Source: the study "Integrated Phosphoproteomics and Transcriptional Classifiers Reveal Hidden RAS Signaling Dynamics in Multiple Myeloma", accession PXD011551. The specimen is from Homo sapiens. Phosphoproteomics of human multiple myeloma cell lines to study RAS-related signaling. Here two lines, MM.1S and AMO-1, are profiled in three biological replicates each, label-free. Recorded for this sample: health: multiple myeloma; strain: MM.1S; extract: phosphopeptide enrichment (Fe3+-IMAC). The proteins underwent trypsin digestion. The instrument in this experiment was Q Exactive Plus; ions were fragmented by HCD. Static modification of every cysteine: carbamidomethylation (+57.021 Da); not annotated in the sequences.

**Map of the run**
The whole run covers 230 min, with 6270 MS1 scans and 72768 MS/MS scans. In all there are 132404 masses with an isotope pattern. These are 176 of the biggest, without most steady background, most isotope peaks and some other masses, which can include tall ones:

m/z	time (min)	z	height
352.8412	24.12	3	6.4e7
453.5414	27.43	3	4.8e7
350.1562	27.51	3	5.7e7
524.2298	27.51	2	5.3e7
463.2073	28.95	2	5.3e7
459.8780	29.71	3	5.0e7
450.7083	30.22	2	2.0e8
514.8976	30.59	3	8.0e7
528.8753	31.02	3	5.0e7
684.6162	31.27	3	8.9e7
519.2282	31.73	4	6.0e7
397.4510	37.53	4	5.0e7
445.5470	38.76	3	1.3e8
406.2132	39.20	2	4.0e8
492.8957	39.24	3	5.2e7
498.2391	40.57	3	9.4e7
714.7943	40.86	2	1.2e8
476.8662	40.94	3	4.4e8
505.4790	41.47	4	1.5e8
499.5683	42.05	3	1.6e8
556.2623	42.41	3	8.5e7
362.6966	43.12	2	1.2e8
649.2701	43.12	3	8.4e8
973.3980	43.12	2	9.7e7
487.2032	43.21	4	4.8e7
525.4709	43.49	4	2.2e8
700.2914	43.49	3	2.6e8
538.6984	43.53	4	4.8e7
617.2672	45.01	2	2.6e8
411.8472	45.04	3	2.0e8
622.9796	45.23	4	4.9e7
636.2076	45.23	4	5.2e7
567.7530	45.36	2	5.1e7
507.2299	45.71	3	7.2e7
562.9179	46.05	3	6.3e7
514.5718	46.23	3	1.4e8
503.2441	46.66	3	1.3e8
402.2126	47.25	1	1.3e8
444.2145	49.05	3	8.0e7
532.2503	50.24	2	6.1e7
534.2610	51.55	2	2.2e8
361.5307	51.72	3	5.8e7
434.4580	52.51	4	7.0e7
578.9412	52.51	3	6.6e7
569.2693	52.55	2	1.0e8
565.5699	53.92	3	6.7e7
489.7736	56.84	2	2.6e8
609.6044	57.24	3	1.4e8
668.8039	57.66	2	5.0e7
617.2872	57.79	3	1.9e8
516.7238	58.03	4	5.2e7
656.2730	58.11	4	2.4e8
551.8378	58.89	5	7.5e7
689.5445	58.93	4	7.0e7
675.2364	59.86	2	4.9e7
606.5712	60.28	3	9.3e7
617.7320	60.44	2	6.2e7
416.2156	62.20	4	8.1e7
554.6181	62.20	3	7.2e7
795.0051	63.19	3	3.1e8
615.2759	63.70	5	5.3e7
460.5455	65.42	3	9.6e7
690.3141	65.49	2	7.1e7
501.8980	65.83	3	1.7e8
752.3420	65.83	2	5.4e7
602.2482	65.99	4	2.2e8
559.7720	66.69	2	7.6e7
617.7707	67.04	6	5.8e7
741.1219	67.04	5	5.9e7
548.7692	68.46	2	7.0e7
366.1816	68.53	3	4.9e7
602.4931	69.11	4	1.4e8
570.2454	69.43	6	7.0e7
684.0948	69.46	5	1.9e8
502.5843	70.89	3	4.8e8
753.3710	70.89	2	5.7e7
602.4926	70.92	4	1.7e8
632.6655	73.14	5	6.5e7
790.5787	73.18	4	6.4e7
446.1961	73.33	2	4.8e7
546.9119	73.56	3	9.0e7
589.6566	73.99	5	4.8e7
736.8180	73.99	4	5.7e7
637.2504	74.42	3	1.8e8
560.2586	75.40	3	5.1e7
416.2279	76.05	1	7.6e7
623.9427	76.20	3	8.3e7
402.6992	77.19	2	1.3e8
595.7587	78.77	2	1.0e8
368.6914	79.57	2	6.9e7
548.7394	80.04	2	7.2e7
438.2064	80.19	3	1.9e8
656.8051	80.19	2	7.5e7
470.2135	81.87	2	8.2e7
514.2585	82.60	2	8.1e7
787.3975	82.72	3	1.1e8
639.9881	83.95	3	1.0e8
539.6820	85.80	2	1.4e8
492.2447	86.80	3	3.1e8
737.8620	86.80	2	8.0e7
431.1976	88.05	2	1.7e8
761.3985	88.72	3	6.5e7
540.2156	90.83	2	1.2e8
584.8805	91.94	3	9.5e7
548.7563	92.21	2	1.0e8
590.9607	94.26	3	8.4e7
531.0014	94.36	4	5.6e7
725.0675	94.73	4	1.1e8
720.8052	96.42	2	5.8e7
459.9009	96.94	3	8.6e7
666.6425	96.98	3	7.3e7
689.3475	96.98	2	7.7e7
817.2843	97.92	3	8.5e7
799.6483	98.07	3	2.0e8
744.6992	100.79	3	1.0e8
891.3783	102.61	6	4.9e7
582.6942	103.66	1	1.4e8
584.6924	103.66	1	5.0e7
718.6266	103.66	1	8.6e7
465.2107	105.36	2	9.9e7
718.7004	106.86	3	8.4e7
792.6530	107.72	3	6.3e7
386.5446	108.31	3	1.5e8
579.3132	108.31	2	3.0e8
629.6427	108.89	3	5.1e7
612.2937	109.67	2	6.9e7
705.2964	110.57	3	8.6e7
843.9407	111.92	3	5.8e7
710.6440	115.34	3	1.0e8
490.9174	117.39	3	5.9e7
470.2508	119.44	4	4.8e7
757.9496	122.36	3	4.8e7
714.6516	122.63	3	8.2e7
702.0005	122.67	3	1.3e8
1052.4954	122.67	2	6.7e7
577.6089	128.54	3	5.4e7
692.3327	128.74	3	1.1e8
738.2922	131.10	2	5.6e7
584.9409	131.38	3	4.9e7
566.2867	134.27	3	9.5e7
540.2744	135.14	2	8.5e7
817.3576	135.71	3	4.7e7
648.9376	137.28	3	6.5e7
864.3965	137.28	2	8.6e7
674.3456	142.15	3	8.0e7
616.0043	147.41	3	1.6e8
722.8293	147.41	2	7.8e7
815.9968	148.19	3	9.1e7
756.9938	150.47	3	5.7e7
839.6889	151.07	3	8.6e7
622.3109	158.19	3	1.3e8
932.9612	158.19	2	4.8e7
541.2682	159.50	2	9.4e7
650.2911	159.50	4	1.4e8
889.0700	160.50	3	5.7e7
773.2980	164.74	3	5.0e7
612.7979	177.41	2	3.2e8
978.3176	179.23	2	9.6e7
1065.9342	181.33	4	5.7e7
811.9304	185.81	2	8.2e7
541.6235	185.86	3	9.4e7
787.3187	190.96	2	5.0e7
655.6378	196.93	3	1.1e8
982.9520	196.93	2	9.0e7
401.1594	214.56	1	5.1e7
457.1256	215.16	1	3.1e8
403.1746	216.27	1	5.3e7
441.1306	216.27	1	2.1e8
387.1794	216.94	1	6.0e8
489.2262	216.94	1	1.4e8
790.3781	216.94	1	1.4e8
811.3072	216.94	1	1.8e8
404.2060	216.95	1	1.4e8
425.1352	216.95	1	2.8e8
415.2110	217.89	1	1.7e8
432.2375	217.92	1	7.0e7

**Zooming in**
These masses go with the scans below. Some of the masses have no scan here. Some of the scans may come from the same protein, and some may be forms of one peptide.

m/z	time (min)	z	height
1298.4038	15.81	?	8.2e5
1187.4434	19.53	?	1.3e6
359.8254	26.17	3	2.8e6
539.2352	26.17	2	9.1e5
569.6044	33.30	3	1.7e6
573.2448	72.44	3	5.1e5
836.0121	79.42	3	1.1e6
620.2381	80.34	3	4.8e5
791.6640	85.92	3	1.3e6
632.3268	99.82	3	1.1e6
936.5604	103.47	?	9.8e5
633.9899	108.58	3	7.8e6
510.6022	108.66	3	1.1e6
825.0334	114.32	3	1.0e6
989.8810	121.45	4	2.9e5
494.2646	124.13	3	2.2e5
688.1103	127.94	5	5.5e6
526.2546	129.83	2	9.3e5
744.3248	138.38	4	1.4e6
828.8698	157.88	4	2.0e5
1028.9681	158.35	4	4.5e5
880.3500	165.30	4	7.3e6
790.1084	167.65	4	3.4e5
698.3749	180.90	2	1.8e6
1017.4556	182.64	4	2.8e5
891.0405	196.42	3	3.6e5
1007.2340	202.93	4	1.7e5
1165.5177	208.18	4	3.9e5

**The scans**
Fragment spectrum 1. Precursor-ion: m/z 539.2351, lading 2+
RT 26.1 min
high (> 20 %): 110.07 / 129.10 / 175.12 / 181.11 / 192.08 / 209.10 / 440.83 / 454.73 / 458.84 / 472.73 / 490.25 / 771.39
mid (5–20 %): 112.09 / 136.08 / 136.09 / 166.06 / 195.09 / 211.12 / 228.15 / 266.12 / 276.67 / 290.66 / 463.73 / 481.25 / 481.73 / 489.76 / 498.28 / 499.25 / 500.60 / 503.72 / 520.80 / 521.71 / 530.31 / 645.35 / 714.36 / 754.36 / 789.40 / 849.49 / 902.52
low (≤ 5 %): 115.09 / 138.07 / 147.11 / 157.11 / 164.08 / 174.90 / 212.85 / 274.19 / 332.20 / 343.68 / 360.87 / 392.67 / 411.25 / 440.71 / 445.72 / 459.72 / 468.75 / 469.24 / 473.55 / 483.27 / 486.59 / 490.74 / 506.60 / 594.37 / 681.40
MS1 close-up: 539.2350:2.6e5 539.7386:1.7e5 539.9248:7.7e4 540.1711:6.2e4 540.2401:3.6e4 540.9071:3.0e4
Top hit: AHGS(+79.97)FSHVR, 99%
What each peak is: y1 (175.12) | y2 (274.19) | y3 (411.25) | y4 (498.28) | y5 (645.35) | y8²⁺ (503.72) | b2 (209.10) | b3 (266.12) | y1-H2O (157.11) | y4-NH3 (481.25) | y6-H3PO4 (714.36) | y7-H3PO4 (771.39) | y8-H3PO4²⁺ (454.73) | a2 (181.11) | precursor-H3PO4²⁺ (490.25) | HG internal (195.09) | Imm-H (110.07) | Imm-R-NH3 (112.09)

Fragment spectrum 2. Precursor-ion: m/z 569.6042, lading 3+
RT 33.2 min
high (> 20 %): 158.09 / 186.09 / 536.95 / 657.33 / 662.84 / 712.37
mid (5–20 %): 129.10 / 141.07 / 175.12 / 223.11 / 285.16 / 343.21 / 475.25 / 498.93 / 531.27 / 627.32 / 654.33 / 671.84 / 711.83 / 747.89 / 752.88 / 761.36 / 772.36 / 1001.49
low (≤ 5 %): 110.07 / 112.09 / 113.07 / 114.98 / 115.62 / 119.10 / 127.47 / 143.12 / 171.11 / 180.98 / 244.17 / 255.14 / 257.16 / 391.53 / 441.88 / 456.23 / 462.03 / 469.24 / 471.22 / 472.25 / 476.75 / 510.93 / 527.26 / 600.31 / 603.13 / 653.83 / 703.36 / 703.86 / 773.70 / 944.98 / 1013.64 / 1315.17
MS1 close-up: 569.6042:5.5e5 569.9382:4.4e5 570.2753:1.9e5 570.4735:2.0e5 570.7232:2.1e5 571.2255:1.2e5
Top hit: NAVAGRAS(+79.97)KDGGAEAPR, 99%
What each peak is: y1 (175.12) | y3 (343.21) | y4 (472.25) | y6 (600.31) | y7 (657.33) | y8 (772.36) | y14²⁺ (711.83) | y15²⁺ (761.36) | b2 (186.09) | b3 (285.16) | y2-NH3 (255.14) | y13-H3PO4²⁺ (627.32) | y14-H3PO4²⁺ (662.84) | y15-H3PO4²⁺ (712.37) | y16-H3PO4²⁺ (747.89) | b10-H3PO4²⁺ (476.75) | a2 (158.09) | a3 (257.16) | precursor-H3PO4³⁺ (536.95) | AV-CO internal (143.12) | AV internal (171.11) | Imm-R-NH3 (112.09)

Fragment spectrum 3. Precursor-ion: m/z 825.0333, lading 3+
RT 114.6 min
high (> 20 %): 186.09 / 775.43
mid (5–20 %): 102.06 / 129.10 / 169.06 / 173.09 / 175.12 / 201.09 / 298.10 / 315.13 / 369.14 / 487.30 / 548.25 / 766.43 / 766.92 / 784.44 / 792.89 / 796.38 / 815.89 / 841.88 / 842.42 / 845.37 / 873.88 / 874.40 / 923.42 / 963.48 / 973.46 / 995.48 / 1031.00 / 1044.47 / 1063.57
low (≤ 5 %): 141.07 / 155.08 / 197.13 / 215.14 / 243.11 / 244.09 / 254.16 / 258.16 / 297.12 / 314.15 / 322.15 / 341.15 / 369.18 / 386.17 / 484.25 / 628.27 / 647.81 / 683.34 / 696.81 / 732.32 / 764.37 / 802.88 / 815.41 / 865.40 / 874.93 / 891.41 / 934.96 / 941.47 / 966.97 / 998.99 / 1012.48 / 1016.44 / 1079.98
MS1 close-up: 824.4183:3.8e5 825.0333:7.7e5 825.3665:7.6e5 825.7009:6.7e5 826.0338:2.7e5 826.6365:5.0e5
Top hit: ANEAGGQVGPEAPRPPETS(+79.97)PEM(+15.99)R, 85%; ANEAGGQVGPEAPRPPET(+79.97)SPEM(+15.99)R, 10%
The fragments leave the site open.
What each peak is under the best match: y1 (175.12) | y2 (322.15) | y4 (548.25) | y11²⁺ (696.81) | y12²⁺ (732.32) | y14²⁺ (845.37) | y15²⁺ (873.88) | y16²⁺ (923.42) | y19²⁺ (1044.47) | y20²⁺ (1079.98) | b2 (186.09) | b3 (315.13) | b4 (386.17) | b7 (628.27) | y2-CH4SO (258.16) | y4-CH4SO (484.25) | y11-H3PO4²⁺ (647.81) | y12-H3PO4²⁺ (683.34) | y14-H3PO4²⁺ (796.38) | y15-CH4SO²⁺ (841.88) | y16-CH4SO²⁺ (891.41) | y18-H3PO4²⁺ (966.97) | y19-H3PO4²⁺ (995.48) | y20-H3PO4²⁺ (1031.00) | b2-NH3 (169.06) | b3-H2O (297.12) | b3-NH3 (298.10) | b4-NH3 (369.14) | GGQ internal (243.11) | AGGQ internal (314.15) | Imm-E (102.06)

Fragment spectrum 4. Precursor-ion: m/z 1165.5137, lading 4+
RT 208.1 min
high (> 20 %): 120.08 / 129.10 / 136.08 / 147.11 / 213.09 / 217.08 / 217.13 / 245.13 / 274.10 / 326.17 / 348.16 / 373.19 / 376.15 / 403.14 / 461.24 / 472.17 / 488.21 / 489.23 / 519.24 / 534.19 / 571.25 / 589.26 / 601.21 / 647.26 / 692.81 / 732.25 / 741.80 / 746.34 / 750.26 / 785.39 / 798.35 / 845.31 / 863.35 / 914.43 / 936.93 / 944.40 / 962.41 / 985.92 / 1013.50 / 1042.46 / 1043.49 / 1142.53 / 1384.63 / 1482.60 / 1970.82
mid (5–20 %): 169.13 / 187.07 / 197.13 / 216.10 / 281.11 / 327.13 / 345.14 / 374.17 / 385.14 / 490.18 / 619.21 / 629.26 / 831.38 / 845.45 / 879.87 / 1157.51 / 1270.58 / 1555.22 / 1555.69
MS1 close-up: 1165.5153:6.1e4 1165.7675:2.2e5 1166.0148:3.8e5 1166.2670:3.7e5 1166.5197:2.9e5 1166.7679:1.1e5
Top hit: SESGEEMLVPFQDTPVEVEQNTELPDYLPEDES(+79.97)PTKEQDK, 90%
What each peak is: y1 (147.11) | y4 (519.24) | y12 (1482.60) | y12²⁺ (741.80) | y13²⁺ (798.35) | y14²⁺ (879.87) | y16 (1970.82) | y16²⁺ (985.92) | y17²⁺ (1042.46) | y19²⁺ (1157.51) | b2 (217.08) | b5 (490.18) | b7 (750.26) | b8 (863.35) | b9 (962.41) | y1-H2O (129.10) | y12-H3PO4 (1384.63) | y12-H3PO4²⁺ (692.81) | y16-H3PO4²⁺ (936.93) | b5-H2O (472.17) | b6-H2O (601.21) | b7-H2O (732.25) | b9-H2O (944.40) | VP-CO internal (169.13) | GE internal (187.07) | VP internal (197.13) | PD internal (213.09) | NT internal (216.10) | PF-CO internal (217.13) | PF internal (245.13) | ESG internal (274.10) | PVE internal (326.17) | QDT-H2O internal (327.13) | QDT internal (345.14) | PFQ internal (373.19) | EML internal (374.17) | PDY internal (376.15) | ESGE internal (403.14) | PFQD internal (488.21) | LPDY internal (489.23) | PFQDT internal (589.26) | Imm-F (120.08) | Imm-Y (136.08)

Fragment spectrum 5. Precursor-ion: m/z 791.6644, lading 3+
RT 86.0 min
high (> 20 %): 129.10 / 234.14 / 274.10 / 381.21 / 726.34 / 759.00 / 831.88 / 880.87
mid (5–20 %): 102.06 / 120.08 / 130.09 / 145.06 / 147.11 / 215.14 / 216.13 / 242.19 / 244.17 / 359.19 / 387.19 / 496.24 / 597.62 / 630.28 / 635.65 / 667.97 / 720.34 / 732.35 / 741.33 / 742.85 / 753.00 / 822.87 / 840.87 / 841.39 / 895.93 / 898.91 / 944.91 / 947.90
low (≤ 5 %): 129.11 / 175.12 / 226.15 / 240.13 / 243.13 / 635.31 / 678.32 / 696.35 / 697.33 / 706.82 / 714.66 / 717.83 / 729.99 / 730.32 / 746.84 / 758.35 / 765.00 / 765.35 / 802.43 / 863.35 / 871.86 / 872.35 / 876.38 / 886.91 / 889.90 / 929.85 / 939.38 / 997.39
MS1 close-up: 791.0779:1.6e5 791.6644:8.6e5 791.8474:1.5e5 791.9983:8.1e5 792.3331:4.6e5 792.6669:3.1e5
Top hit: SGEIKGNGSGGS(+79.97)RENS(+79.97)TVDFSK, 50%; SGEIKGNGS(+79.97)GGSRENS(+79.97)TVDFSK, 40%
The fragments leave the site open.
What each peak is under the best match: y1 (147.11) | y2 (234.14) | y3 (381.21) | y4 (496.24) | y6 (696.35) | y7 (863.35) | y17²⁺ (929.85) | b2 (145.06) | b3 (274.10) | b4 (387.19) | b18²⁺ (939.38) | y1-H2O (129.10) | y1-NH3 (130.09) | y2-H2O (216.13) | y17-H3PO4²⁺ (880.87) | y18-H3PO4²⁺ (944.91) | b8-NH3 (726.34) | b19-H3PO4²⁺ (947.90) | a4 (359.19) | precursor-H3PO4³⁺ (759.00) | EI-CO internal (215.14) | IK internal (242.19) | EI internal (243.13) | Imm-E (102.06) | Imm-F (120.08) | Imm-R (129.11)

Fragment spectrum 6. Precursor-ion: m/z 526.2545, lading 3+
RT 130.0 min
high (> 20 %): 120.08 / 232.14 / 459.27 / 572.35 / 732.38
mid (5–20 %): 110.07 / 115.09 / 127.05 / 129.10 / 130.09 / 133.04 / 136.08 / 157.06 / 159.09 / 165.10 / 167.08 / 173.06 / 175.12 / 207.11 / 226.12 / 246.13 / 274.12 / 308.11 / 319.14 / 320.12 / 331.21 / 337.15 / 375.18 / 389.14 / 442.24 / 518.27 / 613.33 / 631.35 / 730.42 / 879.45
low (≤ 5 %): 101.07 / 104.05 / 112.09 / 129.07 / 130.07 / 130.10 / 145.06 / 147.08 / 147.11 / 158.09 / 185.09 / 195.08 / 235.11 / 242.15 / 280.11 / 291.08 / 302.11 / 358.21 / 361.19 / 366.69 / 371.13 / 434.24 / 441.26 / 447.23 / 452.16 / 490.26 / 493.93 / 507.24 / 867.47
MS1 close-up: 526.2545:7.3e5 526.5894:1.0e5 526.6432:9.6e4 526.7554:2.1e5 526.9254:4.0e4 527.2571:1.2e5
Top hit: SS(+79.97)PSGITHVIASNAR, 65%; S(+79.97)SPSGITHVIASNAR, 30%
The fragments leave the site open.
What each peak is under the best match: y1 (175.12) | y4 (447.23) | y5 (518.27) | y6 (631.35) | y7 (730.42) | y8 (867.47) | y8²⁺ (434.24) | y12²⁺ (613.33) | y1-NH3 (158.09) | b2-H3PO4 (157.06) | b8-H3PO4²⁺ (375.18) | Imm-H (110.07) | Imm-R-NH3 (112.09)
Apparently also in the isolation window: GDFCIQVGR/2 at m/z 526.25, with b2 (173.06) | y2 (232.14) | b3 (320.12) | y3 (331.21) | y4 (459.27) | y5 (572.35) | y6 (732.38) | y7 (879.45)

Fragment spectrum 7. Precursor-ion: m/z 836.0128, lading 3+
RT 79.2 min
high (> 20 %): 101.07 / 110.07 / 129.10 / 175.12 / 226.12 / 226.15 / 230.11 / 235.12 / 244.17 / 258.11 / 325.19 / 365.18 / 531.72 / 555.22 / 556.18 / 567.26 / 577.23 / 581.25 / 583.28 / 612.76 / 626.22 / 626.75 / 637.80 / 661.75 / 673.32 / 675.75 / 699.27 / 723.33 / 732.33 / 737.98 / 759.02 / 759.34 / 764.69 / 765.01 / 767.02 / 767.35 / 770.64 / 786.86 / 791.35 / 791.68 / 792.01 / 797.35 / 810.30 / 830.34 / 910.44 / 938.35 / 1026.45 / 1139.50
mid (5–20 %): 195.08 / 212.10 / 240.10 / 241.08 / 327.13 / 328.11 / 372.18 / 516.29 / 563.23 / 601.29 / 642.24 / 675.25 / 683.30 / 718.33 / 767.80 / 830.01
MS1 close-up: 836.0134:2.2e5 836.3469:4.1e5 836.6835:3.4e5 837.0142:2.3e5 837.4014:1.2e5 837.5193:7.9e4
Top hit: QESCS(+79.97)PHHPQVLAQQGSGSS(+79.97)PK, 75%; QES(+79.97)CSPHHPQVLAQQGSGSS(+79.97)PK, 5%; QESCS(+79.97)PHHPQVLAQQGSGS(+79.97)SPK, 5%
The fragments leave the site open.
What each peak is under the best match: y2 (244.17) | y5 (555.22) | y6 (642.24) | y7 (699.27) | y11 (1139.50) | b2 (258.11) | y1-H2O (129.10) | y2-H2O (226.15) | y7-H3PO4 (601.29) | y8-NH3 (810.30) | y8-H3PO4²⁺ (365.18) | y9-NH3 (938.35) | y14-H2O²⁺ (723.33) | b2-H2O (240.10) | b2-NH3 (241.08) | b3-H2O (327.13) | b3-NH3 (328.11) | b10-NH3²⁺ (626.22) | b11-H2O²⁺ (675.25) | b11-NH3²⁺ (675.75) | b13-NH3²⁺ (767.80) | a1 (101.07) | a2 (230.11) | precursor-H2O³⁺ (830.01) | precursor-NH3³⁺ (830.34) | PQV internal (325.19) | PHH internal (372.18) | Imm-H (110.07)

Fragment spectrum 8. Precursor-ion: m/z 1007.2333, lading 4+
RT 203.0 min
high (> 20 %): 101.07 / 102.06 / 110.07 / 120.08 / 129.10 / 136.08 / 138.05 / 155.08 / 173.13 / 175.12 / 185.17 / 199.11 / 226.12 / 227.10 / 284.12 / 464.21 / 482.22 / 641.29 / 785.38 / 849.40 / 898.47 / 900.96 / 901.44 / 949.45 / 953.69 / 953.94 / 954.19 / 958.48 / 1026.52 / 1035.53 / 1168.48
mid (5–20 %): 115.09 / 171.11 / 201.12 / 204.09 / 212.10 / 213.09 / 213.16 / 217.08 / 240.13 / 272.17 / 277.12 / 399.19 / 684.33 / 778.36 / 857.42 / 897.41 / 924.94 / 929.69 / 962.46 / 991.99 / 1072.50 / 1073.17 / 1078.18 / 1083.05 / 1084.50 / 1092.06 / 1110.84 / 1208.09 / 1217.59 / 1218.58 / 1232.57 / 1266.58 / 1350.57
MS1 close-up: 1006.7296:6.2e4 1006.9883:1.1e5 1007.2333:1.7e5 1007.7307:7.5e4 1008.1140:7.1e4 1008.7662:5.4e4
Top hit: LVPEGPTPDSSEGNLSYLSS(+79.97)LSHLNNLSHLTTSSSFR via the M+2 peak, 35%; LVPEGPTPDSSEGNLSYLS(+79.97)SLSHLNNLSHLTTSSSFR via the M+2 peak, 25%; LVPEGPTPDSSEGNLSYLSSLS(+79.97)HLNNLSHLTTSSSFR via the M+2 peak, 10%; LVPEGPTPDSSEGNLSYLSSLSHLNNLS(+79.97)HLTTSSSFR via the M+2 peak, 10%
The fragments leave the site open.
What each peak is under the best match: y1 (175.12) | y6 (684.33) | y7 (785.38) | y8 (898.47) | y9 (1035.53) | y15²⁺ (857.42) | y16²⁺ (900.96) | y19²⁺ (1084.50) | y30³⁺ (1110.84) | y35⁴⁺ (953.69) | b2 (213.16) | b13 (1266.58) | y18-H3PO4²⁺ (991.99) | y20-H3PO4²⁺ (1092.06) | a2 (185.17) | PEG internal (284.12) | PEGPT internal (482.22) | Imm-E (102.06) | Imm-H (110.07) | Imm-F (120.08) | Imm-Y (136.08) | y35⁴⁺ isotope (953.94) | y35⁴⁺ 2nd isotope (954.19)

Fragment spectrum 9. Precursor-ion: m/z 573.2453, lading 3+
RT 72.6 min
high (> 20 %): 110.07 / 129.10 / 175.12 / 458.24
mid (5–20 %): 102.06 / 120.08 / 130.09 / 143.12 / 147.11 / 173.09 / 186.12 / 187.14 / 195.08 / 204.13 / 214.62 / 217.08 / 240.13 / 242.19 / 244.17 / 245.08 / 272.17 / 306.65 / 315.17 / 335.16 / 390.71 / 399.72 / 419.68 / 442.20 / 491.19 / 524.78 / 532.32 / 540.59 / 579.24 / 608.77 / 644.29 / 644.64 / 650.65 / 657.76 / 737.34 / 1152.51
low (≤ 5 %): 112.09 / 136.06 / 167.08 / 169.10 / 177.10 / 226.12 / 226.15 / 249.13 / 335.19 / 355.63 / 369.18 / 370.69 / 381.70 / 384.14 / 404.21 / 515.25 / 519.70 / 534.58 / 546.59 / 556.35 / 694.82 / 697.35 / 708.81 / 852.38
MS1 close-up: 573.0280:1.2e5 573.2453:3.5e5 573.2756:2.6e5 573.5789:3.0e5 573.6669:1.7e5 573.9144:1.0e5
Top hit: RRDS(+79.97)DGVDGFEAEGK, 99%
What each peak is: y1 (147.11) | y2 (204.13) | y4 (404.21) | y7 (737.34) | y7²⁺ (369.18) | y8 (852.38) | b3²⁺ (214.62) | b5²⁺ (355.63) | b6²⁺ (384.14) | b8²⁺ (491.19) | b9²⁺ (519.70) | b11²⁺ (657.76) | y1-H2O (129.10) | y1-NH3 (130.09) | y2-H2O (186.12) | y3-H2O (315.17) | y5-H2O (515.25) | b4-H3PO4²⁺ (249.13) | b5-H3PO4²⁺ (306.65) | b6-H3PO4²⁺ (335.16) | b8-H3PO4²⁺ (442.20) | b11-H3PO4²⁺ (608.77) | b12-H3PO4²⁺ (644.29) | b13-H3PO4²⁺ (708.81) | precursor-H3PO4³⁺ (540.59) | Imm-E (102.06) | Imm-R-NH3 (112.09) | Imm-F (120.08)

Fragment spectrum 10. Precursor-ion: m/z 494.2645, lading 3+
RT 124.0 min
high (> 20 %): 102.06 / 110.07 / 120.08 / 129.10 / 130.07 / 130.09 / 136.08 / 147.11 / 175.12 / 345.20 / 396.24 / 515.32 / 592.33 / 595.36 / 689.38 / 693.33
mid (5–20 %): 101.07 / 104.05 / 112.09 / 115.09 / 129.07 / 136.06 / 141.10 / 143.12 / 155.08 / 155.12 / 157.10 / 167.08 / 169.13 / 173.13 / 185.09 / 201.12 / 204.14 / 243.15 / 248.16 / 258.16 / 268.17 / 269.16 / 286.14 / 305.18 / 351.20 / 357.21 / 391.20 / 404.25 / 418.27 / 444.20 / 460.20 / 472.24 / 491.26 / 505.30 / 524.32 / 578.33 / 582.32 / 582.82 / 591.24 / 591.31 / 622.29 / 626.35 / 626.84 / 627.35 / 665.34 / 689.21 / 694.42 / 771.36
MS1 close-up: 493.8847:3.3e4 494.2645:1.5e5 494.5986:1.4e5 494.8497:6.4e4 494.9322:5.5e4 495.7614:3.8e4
Top hit: KNS(+79.97)LVAVPSTVSAK, 99%
What each peak is: y1 (147.11) | y3 (305.18) | y4 (404.25) | y5 (505.30) | y6 (592.33) | y7 (689.38) | y7²⁺ (345.20) | b2 (243.15) | b5 (622.29) | b6 (693.33) | y1-H2O (129.10) | y1-NH3 (130.09) | y2-NH3 (201.12) | b5-H3PO4 (524.32) | b6-H3PO4 (595.36) | b7-H3PO4 (694.42) | a6 (665.34) | AVP internal (268.17) | PST internal (286.14) | PSTVS internal (472.24)

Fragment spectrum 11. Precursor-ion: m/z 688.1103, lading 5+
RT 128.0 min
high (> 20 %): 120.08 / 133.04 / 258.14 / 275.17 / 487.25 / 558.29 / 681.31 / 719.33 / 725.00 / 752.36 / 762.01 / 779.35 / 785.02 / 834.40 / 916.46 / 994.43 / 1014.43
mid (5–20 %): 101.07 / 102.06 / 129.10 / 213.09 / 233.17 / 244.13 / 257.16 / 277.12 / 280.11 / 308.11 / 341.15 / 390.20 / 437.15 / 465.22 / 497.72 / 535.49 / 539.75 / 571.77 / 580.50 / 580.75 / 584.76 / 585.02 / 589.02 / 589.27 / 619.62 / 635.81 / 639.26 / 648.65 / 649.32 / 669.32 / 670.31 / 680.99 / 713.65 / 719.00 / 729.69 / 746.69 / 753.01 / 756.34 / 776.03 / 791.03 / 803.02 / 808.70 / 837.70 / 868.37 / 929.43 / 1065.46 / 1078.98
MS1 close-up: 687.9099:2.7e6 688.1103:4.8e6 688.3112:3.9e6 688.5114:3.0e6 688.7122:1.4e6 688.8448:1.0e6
Top hit: no reliable match

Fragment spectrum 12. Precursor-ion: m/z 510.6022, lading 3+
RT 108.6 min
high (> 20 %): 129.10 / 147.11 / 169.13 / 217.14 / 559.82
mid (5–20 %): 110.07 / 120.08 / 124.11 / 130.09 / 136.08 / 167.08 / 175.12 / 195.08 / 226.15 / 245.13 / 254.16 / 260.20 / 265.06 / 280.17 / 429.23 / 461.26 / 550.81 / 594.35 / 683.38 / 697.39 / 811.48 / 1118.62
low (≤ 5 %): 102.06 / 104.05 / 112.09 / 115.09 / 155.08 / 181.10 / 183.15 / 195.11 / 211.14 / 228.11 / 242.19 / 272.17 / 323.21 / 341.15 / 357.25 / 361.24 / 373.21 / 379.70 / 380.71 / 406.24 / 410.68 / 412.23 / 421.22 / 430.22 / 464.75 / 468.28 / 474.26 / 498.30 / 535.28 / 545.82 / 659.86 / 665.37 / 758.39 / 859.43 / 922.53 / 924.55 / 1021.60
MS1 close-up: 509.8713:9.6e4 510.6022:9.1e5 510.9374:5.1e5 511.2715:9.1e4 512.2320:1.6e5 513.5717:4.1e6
Top hit: LMPS(+79.97)PLKGQHTLK, 99%
What each peak is: y1 (147.11) | y2 (260.20) | y3 (361.24) | y4 (498.30) | y6 (683.38) | y7 (811.48) | y7²⁺ (406.24) | y8 (924.55) | y9 (1021.60) | y11³⁺ (429.23) | b2 (245.13) | y1-H2O (129.10) | y1-NH3 (130.09) | y2-H2O (242.19) | y6-H2O (665.37) | y10-H3PO4²⁺ (545.82) | y11-H3PO4²⁺ (594.35) | y12-H3PO4²⁺ (659.86) | a2 (217.14) | Imm-M (104.05) | Imm-H (110.07)

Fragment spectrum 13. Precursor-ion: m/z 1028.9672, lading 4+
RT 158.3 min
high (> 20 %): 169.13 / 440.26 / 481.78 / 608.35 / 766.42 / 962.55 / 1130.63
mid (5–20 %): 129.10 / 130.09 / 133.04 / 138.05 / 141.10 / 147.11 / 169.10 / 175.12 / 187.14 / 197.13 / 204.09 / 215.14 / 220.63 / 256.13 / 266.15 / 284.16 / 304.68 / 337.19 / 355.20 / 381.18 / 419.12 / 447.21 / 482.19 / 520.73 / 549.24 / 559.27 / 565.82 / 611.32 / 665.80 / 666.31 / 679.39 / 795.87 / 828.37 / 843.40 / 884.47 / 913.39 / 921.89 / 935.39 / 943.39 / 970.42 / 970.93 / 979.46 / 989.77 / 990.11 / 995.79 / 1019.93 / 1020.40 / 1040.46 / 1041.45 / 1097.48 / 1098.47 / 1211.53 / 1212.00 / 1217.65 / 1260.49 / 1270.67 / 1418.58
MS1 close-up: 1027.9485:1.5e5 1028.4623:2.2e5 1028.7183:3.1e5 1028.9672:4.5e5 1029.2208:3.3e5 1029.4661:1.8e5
Top hit: TLCEEEEEGQGRPQQAVAS(+79.97)PSNAEDTSPAPVSAPAPPAR via the M+2 peak, 75%; TLCEEEEEGQGRPQQAVASPSNAEDTS(+79.97)PAPVSAPAPPAR via the M+2 peak, 5%; TLCEEEEEGQGRPQQAVASPS(+79.97)NAEDTSPAPVSAPAPPAR via the M+2 peak, 5%
The fragments leave the site open.
What each peak is under the best match: y1 (175.12) | y4 (440.26) | y4²⁺ (220.63) | y6 (608.35) | y6²⁺ (304.68) | y7 (679.39) | y8 (766.42) | y10 (962.55) | y10²⁺ (481.78) | y12 (1130.63) | y12²⁺ (565.82) | y13 (1217.65) | b2 (215.14) | b12 (1418.58) | b16²⁺ (921.89) | b2-H2O (197.13) | b16-NH3²⁺ (913.39) | b19-H3PO4²⁺ (1041.45) | a2 (187.14) | PA-CO internal (141.10) | PA internal (169.10) | SPA internal (256.13) | PAP internal (266.15) | PVS internal (284.16) | APAP internal (337.19) | APVS internal (355.20) | CEE internal (419.12) | Imm-C(cam) (133.04)

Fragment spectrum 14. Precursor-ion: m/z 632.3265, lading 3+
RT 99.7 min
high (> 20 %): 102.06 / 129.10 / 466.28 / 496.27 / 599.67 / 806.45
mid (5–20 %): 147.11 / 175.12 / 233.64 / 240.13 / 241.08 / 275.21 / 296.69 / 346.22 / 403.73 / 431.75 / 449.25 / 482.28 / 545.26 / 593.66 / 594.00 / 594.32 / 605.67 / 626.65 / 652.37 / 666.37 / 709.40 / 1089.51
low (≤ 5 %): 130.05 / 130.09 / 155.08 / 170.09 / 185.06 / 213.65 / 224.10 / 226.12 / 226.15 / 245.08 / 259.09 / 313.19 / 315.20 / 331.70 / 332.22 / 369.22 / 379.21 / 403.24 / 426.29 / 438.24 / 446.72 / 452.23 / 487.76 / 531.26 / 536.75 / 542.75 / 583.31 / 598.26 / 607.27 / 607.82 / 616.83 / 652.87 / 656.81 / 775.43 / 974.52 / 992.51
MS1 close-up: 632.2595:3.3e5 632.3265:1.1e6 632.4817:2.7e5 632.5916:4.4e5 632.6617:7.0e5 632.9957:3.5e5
Top hit: LRRPS(+79.97)VNGEPGSVPPPR, 99%
What each peak is: y1 (175.12) | y3 (369.22) | y4 (466.28) | y4²⁺ (233.64) | y6 (652.37) | y7 (709.40) | y8 (806.45) | y8²⁺ (403.73) | y10 (992.51) | b3 (426.29) | b3²⁺ (213.65) | b7²⁺ (452.23) | b9 (1089.51) | b9²⁺ (545.26) | y4-NH3 (449.25) | y10-H2O²⁺ (487.76) | y12-H2O²⁺ (594.32) | b5-H3PO4²⁺ (296.69) | b6-H3PO4²⁺ (346.22) | b7-H3PO4²⁺ (403.24) | b8-H3PO4²⁺ (431.75) | b9-H3PO4²⁺ (496.27) | b9-NH3²⁺ (536.75) | b12-H3PO4²⁺ (616.83) | b12-H2O²⁺ (656.81) | b13-H3PO4²⁺ (666.37) | precursor-H3PO4³⁺ (599.67) | precursor-NH3³⁺ (626.65) | PG internal (155.08) | PGSVP internal (438.24) | Imm-E (102.06)

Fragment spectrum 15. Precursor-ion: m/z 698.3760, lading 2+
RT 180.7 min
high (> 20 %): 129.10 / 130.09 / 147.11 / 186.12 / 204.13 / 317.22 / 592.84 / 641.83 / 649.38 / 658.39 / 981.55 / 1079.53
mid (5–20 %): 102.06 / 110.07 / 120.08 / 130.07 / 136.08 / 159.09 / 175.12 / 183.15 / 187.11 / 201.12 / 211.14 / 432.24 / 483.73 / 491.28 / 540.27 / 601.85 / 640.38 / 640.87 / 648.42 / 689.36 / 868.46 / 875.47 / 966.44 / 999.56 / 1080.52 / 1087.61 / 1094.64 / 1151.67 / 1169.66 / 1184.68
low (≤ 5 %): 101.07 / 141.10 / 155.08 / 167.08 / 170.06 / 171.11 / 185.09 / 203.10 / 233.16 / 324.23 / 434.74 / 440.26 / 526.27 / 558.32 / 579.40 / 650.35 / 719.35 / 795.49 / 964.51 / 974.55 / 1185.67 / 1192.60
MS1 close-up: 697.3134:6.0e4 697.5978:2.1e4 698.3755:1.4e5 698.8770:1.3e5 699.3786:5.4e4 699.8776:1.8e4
Top hit: IPLVRS(+79.97)FADIGK, 75%; IPIVRS(+79.97)FADIGK, 25%
Leucine and isoleucine cannot be told apart here.
What each peak is under the best match: y1 (147.11) | y2 (204.13) | y3 (317.22) | y4 (432.24) | y6 (650.35) | y11²⁺ (641.83) | b2 (211.14) | b3 (324.23) | b5 (579.40) | b8 (964.51) | b9 (1079.53) | b9²⁺ (540.27) | b10 (1192.60) | y1-H2O (129.10) | y1-NH3 (130.09) | y2-H2O (186.12) | y2-NH3 (187.11) | y11-H3PO4 (1184.68) | y11-H3PO4²⁺ (592.84) | b6-H3PO4 (648.42) | b7-H3PO4 (795.49) | b9-H3PO4 (981.55) | b9-H3PO4²⁺ (491.28) | b10-H3PO4 (1094.64) | b11-H3PO4 (1151.67) | a2 (183.15) | precursor-H3PO4²⁺ (649.38) | precursor-H2O²⁺ (689.36) | IG internal (171.11) | Imm-F (120.08)

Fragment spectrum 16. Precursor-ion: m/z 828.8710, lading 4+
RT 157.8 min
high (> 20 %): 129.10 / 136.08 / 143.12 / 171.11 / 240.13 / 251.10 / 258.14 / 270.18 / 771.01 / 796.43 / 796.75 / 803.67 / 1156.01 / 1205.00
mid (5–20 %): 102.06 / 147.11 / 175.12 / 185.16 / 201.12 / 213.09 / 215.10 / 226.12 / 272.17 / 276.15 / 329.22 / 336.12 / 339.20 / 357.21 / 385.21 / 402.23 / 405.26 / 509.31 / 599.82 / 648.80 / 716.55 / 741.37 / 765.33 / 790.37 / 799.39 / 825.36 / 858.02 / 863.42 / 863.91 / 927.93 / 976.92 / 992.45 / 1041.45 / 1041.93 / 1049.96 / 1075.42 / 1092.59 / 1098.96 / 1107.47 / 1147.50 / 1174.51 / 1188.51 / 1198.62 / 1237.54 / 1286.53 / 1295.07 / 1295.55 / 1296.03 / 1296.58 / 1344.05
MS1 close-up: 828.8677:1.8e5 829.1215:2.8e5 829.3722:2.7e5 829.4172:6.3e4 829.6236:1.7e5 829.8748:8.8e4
Top hit: GSLVGLVDYPDDEEEDEEEESS(+79.97)PRKRPR, 80%; GSLVGLVDYPDDEEEDEEEES(+79.97)SPRKRPR, 20%
The fragments leave the site open.
What each peak is under the best match: y1 (175.12) | y2 (272.17) | y6²⁺ (405.26) | y12²⁺ (790.37) | y15²⁺ (976.92) | y16²⁺ (1041.45) | y17²⁺ (1098.96) | y19²⁺ (1205.00) | y19³⁺ (803.67) | y20²⁺ (1286.53) | y20³⁺ (858.02) | y21²⁺ (1344.05) | b3 (258.14) | b4 (357.21) | y12-H3PO4²⁺ (741.37) | y14-H3PO4²⁺ (863.42) | y15-H3PO4²⁺ (927.93) | y16-H3PO4²⁺ (992.45) | y17-H3PO4²⁺ (1049.96) | y18-H3PO4²⁺ (1107.47) | y19-H3PO4²⁺ (1156.01) | y20-H3PO4²⁺ (1237.54) | b3-H2O (240.13) | b4-H2O (339.20) | b6-H2O (509.31) | a4 (329.22) | GL-CO internal (143.12) | GL internal (171.11) | SL internal (201.12) | PD internal (213.09) | VD internal (215.10) | LVG internal (270.18) | GLVD internal (385.21) | Imm-E (102.06) | Imm-Y (136.08)

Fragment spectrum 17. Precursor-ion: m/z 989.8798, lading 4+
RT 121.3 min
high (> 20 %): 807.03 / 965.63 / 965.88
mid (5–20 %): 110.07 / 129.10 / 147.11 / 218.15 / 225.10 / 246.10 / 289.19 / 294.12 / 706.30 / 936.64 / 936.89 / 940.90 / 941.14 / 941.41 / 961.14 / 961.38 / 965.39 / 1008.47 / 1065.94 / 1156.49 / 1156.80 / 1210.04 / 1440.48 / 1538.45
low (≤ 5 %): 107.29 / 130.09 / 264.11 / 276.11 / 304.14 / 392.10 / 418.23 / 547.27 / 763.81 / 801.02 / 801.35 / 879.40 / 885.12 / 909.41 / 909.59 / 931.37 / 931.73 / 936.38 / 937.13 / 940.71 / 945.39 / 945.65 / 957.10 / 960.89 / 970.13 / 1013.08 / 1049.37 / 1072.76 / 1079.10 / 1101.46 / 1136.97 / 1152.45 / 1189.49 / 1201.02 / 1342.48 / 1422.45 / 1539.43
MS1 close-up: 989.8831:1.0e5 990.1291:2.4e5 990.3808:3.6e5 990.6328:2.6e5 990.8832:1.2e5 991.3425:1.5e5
Top hit: HSS(+79.97)PHQS(+79.97)EDEEDPRNGPLEEDGERYDEDEEAAK, 85%
What each peak is: y1 (147.11) | y2 (218.15) | y3 (289.19) | y4 (418.23) | y5 (547.27) | y12²⁺ (706.30) | y13²⁺ (763.81) | y21²⁺ (1210.04) | y21³⁺ (807.03) | b2 (225.10) | b3 (392.10) | b12 (1538.45) | y1-H2O (129.10) | y1-NH3 (130.09) | b3-H3PO4 (294.12) | b12-H3PO4 (1440.48) | precursor-H3PO4⁴⁺ (965.39) | Imm-H (110.07) | precursor-H3PO4⁴⁺ isotope (965.63) | precursor-H3PO4⁴⁺ 2nd isotope (965.88)

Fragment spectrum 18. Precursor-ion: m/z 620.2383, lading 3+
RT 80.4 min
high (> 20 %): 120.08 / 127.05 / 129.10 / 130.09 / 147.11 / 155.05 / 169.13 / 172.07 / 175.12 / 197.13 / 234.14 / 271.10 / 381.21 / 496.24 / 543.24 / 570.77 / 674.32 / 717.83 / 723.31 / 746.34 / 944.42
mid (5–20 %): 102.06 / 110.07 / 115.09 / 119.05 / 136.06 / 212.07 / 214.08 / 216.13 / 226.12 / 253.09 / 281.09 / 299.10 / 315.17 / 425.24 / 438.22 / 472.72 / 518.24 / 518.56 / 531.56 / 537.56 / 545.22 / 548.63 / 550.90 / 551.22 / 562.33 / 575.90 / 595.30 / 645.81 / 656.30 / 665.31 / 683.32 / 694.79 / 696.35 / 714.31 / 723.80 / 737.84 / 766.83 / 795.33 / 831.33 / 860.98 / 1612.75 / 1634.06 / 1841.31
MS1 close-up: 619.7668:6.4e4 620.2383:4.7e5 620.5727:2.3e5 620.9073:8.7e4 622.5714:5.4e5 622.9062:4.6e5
Top hit: GNGSGGS(+79.97)RENS(+79.97)TVDFSK, 70%; GNGSGGSRENS(+79.97)T(+79.97)VDFSK, 15%; GNGSGGS(+79.97)RENST(+79.97)VDFSK, 5%
The fragments leave the site open.
What each peak is under the best match: y1 (147.11) | y2 (234.14) | y3 (381.21) | y4 (496.24) | y5 (595.30) | b2 (172.07) | y1-H2O (129.10) | y1-NH3 (130.09) | y2-H2O (216.13) | y12-H3PO4²⁺ (694.79) | y13-H3PO4²⁺ (723.31) | y14-H3PO4²⁺ (766.83) | y15-H3PO4²⁺ (795.33) | b2-NH3 (155.05) | b3-NH3 (212.07) | b4-NH3 (299.10) | Imm-E (102.06) | Imm-F (120.08)

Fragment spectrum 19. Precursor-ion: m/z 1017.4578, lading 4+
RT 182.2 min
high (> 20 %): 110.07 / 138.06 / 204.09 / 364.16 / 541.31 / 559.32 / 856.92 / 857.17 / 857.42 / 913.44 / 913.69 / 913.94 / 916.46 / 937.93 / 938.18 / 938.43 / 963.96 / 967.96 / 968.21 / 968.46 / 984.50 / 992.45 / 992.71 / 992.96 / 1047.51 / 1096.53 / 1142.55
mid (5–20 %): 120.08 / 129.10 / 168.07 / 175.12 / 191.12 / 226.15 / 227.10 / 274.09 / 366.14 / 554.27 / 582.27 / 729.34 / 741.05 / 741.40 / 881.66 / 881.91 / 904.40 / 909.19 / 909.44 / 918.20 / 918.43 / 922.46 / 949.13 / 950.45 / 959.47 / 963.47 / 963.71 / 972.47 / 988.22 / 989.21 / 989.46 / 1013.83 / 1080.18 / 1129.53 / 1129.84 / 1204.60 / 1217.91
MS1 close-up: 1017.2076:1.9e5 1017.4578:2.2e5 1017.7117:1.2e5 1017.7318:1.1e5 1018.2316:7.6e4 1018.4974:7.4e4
Top hit: not identified

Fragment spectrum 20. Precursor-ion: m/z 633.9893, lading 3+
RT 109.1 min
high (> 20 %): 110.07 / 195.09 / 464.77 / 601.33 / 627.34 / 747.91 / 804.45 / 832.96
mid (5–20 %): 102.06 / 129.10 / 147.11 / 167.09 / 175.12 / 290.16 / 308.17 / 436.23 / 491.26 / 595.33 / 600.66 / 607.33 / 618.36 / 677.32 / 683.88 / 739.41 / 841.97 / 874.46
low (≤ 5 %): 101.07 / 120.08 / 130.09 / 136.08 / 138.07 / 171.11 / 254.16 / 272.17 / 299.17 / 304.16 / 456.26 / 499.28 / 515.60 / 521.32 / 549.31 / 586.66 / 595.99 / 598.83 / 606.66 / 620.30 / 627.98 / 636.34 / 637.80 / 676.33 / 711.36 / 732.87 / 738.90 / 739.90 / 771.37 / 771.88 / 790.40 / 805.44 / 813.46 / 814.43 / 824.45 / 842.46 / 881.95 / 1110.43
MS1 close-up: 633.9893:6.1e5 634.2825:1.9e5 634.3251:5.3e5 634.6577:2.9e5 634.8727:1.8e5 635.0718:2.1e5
Top hit: HGLQLGAQS(+79.97)PGRGTTLAR, 99%
What each peak is: y1 (175.12) | y6 (618.36) | y9²⁺ (464.77) | y13²⁺ (676.33) | y14²⁺ (732.87) | y17²⁺ (881.95) | b2 (195.09) | b3 (308.17) | b4 (436.23) | b5 (549.31) | b8 (805.44) | b15²⁺ (771.37) | y8-H2O (813.46) | y9-NH3²⁺ (456.26) | y10-H3PO4²⁺ (499.28) | y12-H3PO4²⁺ (598.83) | y13-H3PO4²⁺ (627.34) | y14-H3PO4²⁺ (683.88) | y15-H3PO4²⁺ (747.91) | y16-H3PO4²⁺ (804.45) | y17-H3PO4²⁺ (832.96) | b3-H2O (290.16) | b9-H3PO4 (874.46) | b17-H3PO4²⁺ (814.43) | a2 (167.09) | a5 (521.32) | precursor-H3PO4³⁺ (601.33) | precursor-H2O³⁺ (627.98) | GL internal (171.11) | GLQ internal (299.17) | Imm-Q (101.07) | Imm-H (110.07) | b15²⁺ isotope (771.88)

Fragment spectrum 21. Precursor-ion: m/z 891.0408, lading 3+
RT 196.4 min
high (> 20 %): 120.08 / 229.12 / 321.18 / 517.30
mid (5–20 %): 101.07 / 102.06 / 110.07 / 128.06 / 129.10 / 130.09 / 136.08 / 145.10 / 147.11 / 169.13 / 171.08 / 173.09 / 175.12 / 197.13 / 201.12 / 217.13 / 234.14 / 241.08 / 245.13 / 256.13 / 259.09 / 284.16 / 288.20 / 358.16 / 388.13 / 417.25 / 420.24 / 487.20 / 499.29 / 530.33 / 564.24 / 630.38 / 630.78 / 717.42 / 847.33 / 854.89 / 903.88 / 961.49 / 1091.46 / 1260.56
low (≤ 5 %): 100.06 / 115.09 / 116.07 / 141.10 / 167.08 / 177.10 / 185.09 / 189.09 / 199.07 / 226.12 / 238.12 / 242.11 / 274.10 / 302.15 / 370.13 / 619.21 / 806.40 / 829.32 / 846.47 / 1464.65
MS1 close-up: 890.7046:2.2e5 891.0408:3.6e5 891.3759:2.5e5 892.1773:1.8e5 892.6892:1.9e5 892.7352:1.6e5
Top hit: KECGQEDLDSTFT(+79.97)ICEDIKSSK via the M+1 peak, 55%
What each peak is: y1 (147.11) | y2 (234.14) | y3 (321.18) | y10 (1260.56) | y10²⁺ (630.78) | b7 (847.33) | y1-H2O (129.10) | y1-NH3 (130.09) | b7-H2O (829.32) | Imm-Q (101.07) | Imm-E (102.06) | Imm-F (120.08)

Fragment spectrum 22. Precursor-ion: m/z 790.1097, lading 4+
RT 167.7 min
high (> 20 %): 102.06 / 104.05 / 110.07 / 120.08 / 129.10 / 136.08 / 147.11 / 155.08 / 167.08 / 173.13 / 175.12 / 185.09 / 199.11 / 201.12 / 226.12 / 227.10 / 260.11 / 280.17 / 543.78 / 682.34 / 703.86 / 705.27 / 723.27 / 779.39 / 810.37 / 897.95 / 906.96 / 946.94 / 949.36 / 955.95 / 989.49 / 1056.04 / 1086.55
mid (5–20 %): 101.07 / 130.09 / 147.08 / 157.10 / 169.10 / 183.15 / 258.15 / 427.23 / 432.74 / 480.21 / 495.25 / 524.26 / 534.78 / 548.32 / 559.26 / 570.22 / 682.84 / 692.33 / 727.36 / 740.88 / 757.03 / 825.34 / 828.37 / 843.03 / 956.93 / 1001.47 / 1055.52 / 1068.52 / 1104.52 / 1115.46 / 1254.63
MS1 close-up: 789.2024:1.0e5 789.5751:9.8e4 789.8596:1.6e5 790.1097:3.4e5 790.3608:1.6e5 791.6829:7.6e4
Top hit: MQN(+0.98)GFGSPEPSLPGTPHS(+79.97)PAPPSGGTWKEK via the M+1 peak, 90%
What each peak is: y1 (147.11) | y9 (989.49) | y9²⁺ (495.25) | y10 (1086.55) | y10²⁺ (543.78) | y12 (1254.63) | y15²⁺ (828.37) | y18²⁺ (955.95) | y21²⁺ (1104.52) | b2 (260.11) | b7 (723.27) | b9 (949.36) | y1-H2O (129.10) | y1-NH3 (130.09) | y2-H2O (258.15) | y10-H2O (1068.52) | y10-H2O²⁺ (534.78) | y15-H3PO4²⁺ (779.39) | y18-H3PO4²⁺ (906.96) | y18-H2O²⁺ (946.94) | y21-H3PO4²⁺ (1055.52) | b7-H2O (705.27) | b11-H2O (1115.46) | Imm-Q (101.07) | Imm-E (102.06) | Imm-M (104.05) | Imm-H (110.07) | Imm-F (120.08) | y21-H3PO4²⁺ isotope (1056.04)

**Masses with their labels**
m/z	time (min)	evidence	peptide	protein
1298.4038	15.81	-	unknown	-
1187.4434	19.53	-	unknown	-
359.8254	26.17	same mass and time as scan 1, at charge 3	AHGS(+79.97)FSHVR	EHBP1L1
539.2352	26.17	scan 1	AHGS(+79.97)FSHVR	EHBP1L1
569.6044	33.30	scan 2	NAVAGRAS(+79.97)KDGGAEAPR	EHBP1L1
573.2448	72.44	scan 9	RRDS(+79.97)DGVDGFEAEGK	ZFR
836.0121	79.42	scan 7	QESCS(+79.97)PHHPQVLAQQGSGSS(+79.97)PK (site uncertain)	ZNF687
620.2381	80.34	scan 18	GNGSGGS(+79.97)RENS(+79.97)TVDFSK (site uncertain)	SLC4A7
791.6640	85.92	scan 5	SGEIKGNGSGGS(+79.97)RENS(+79.97)TVDFSK (site uncertain)	SLC4A7
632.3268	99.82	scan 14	LRRPS(+79.97)VNGEPGSVPPPR	EHBP1L1
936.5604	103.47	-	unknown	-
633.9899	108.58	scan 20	HGLQLGAQS(+79.97)PGRGTTLAR	ZNF687
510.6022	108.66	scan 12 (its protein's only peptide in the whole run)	LMPS(+79.97)PLKGQHTLK	KIF18A (rests on one peptide)
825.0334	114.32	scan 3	ANEAGGQVGPEAPRPPETS(+79.97)PEM(+15.99)R (site uncertain)	EHBP1L1
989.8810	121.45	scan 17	HSS(+79.97)PHQS(+79.97)EDEEDPRNGPLEEDGERYDEDEEAAK	GYS1
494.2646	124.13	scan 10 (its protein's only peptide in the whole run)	KNS(+79.97)LVAVPSTVSAK	PPP2R5C (rests on one peptide)
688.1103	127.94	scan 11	unknown	-
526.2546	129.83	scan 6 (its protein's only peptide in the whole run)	SS(+79.97)PSGITHVIASNAR (site uncertain)	SLF1 (rests on one peptide)
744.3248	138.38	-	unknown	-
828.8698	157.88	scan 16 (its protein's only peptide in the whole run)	GSLVGLVDYPDDEEEDEEEESS(+79.97)PRKRPR (site uncertain)	PPP4R3B (rests on one peptide)
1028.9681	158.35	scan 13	TLCEEEEEGQGRPQQAVAS(+79.97)PSNAEDTSPAPVSAPAPPAR via the M+2 peak (site uncertain)	EHBP1L1
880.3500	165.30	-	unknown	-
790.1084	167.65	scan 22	MQN(+0.98)GFGSPEPSLPGTPHS(+79.97)PAPPSGGTWKEK via the M+1 peak	ZNF687
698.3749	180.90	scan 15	IPLVRS(+79.97)FADIGK (I or L uncertain)	SLC4A7 (or a close relative)
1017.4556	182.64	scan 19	unknown	-
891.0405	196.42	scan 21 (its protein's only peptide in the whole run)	KECGQEDLDSTFT(+79.97)ICEDIKSSK via the M+1 peak (uncertain)	KIF18A, if the peptide is right (rests on one peptide)
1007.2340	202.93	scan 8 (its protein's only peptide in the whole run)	LVPEGPTPDSSEGNLSYLSS(+79.97)LSHLNNLSHLTTSSSFR via the M+2 peak (site uncertain)	ATP11B (rests on one peptide)
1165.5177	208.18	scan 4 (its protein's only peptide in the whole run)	SESGEEMLVPFQDTPVEVEQNTELPDYLPEDES(+79.97)PTKEQDK	ARMC1 (rests on one peptide)

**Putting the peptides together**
- Scans 1, 2, 3, 13 and 14: 5 peptides of EH domain-binding protein 1-like protein 1 (EHBP1L1, Q8N3D4). These scans cover residues 219-257, 267-289, 1211-1227 and 1253-1278 of its 1523 residues.
- Scans 5, 15 and 18: 3 peptides of Sodium bicarbonate cotransporter 3 (SLC4A7, Q9Y6M7). These scans cover residues 228-239 and 392-413 of its 1214 residues. 1 of the peptides could also come from a close relative.
- Scans 7, 20 and 22: 3 peptides of Zinc finger protein 687 (ZNF687, Q8N1G0). These scans cover residues 123-152, 223-244 and 1049-1066 of its 1237 residues.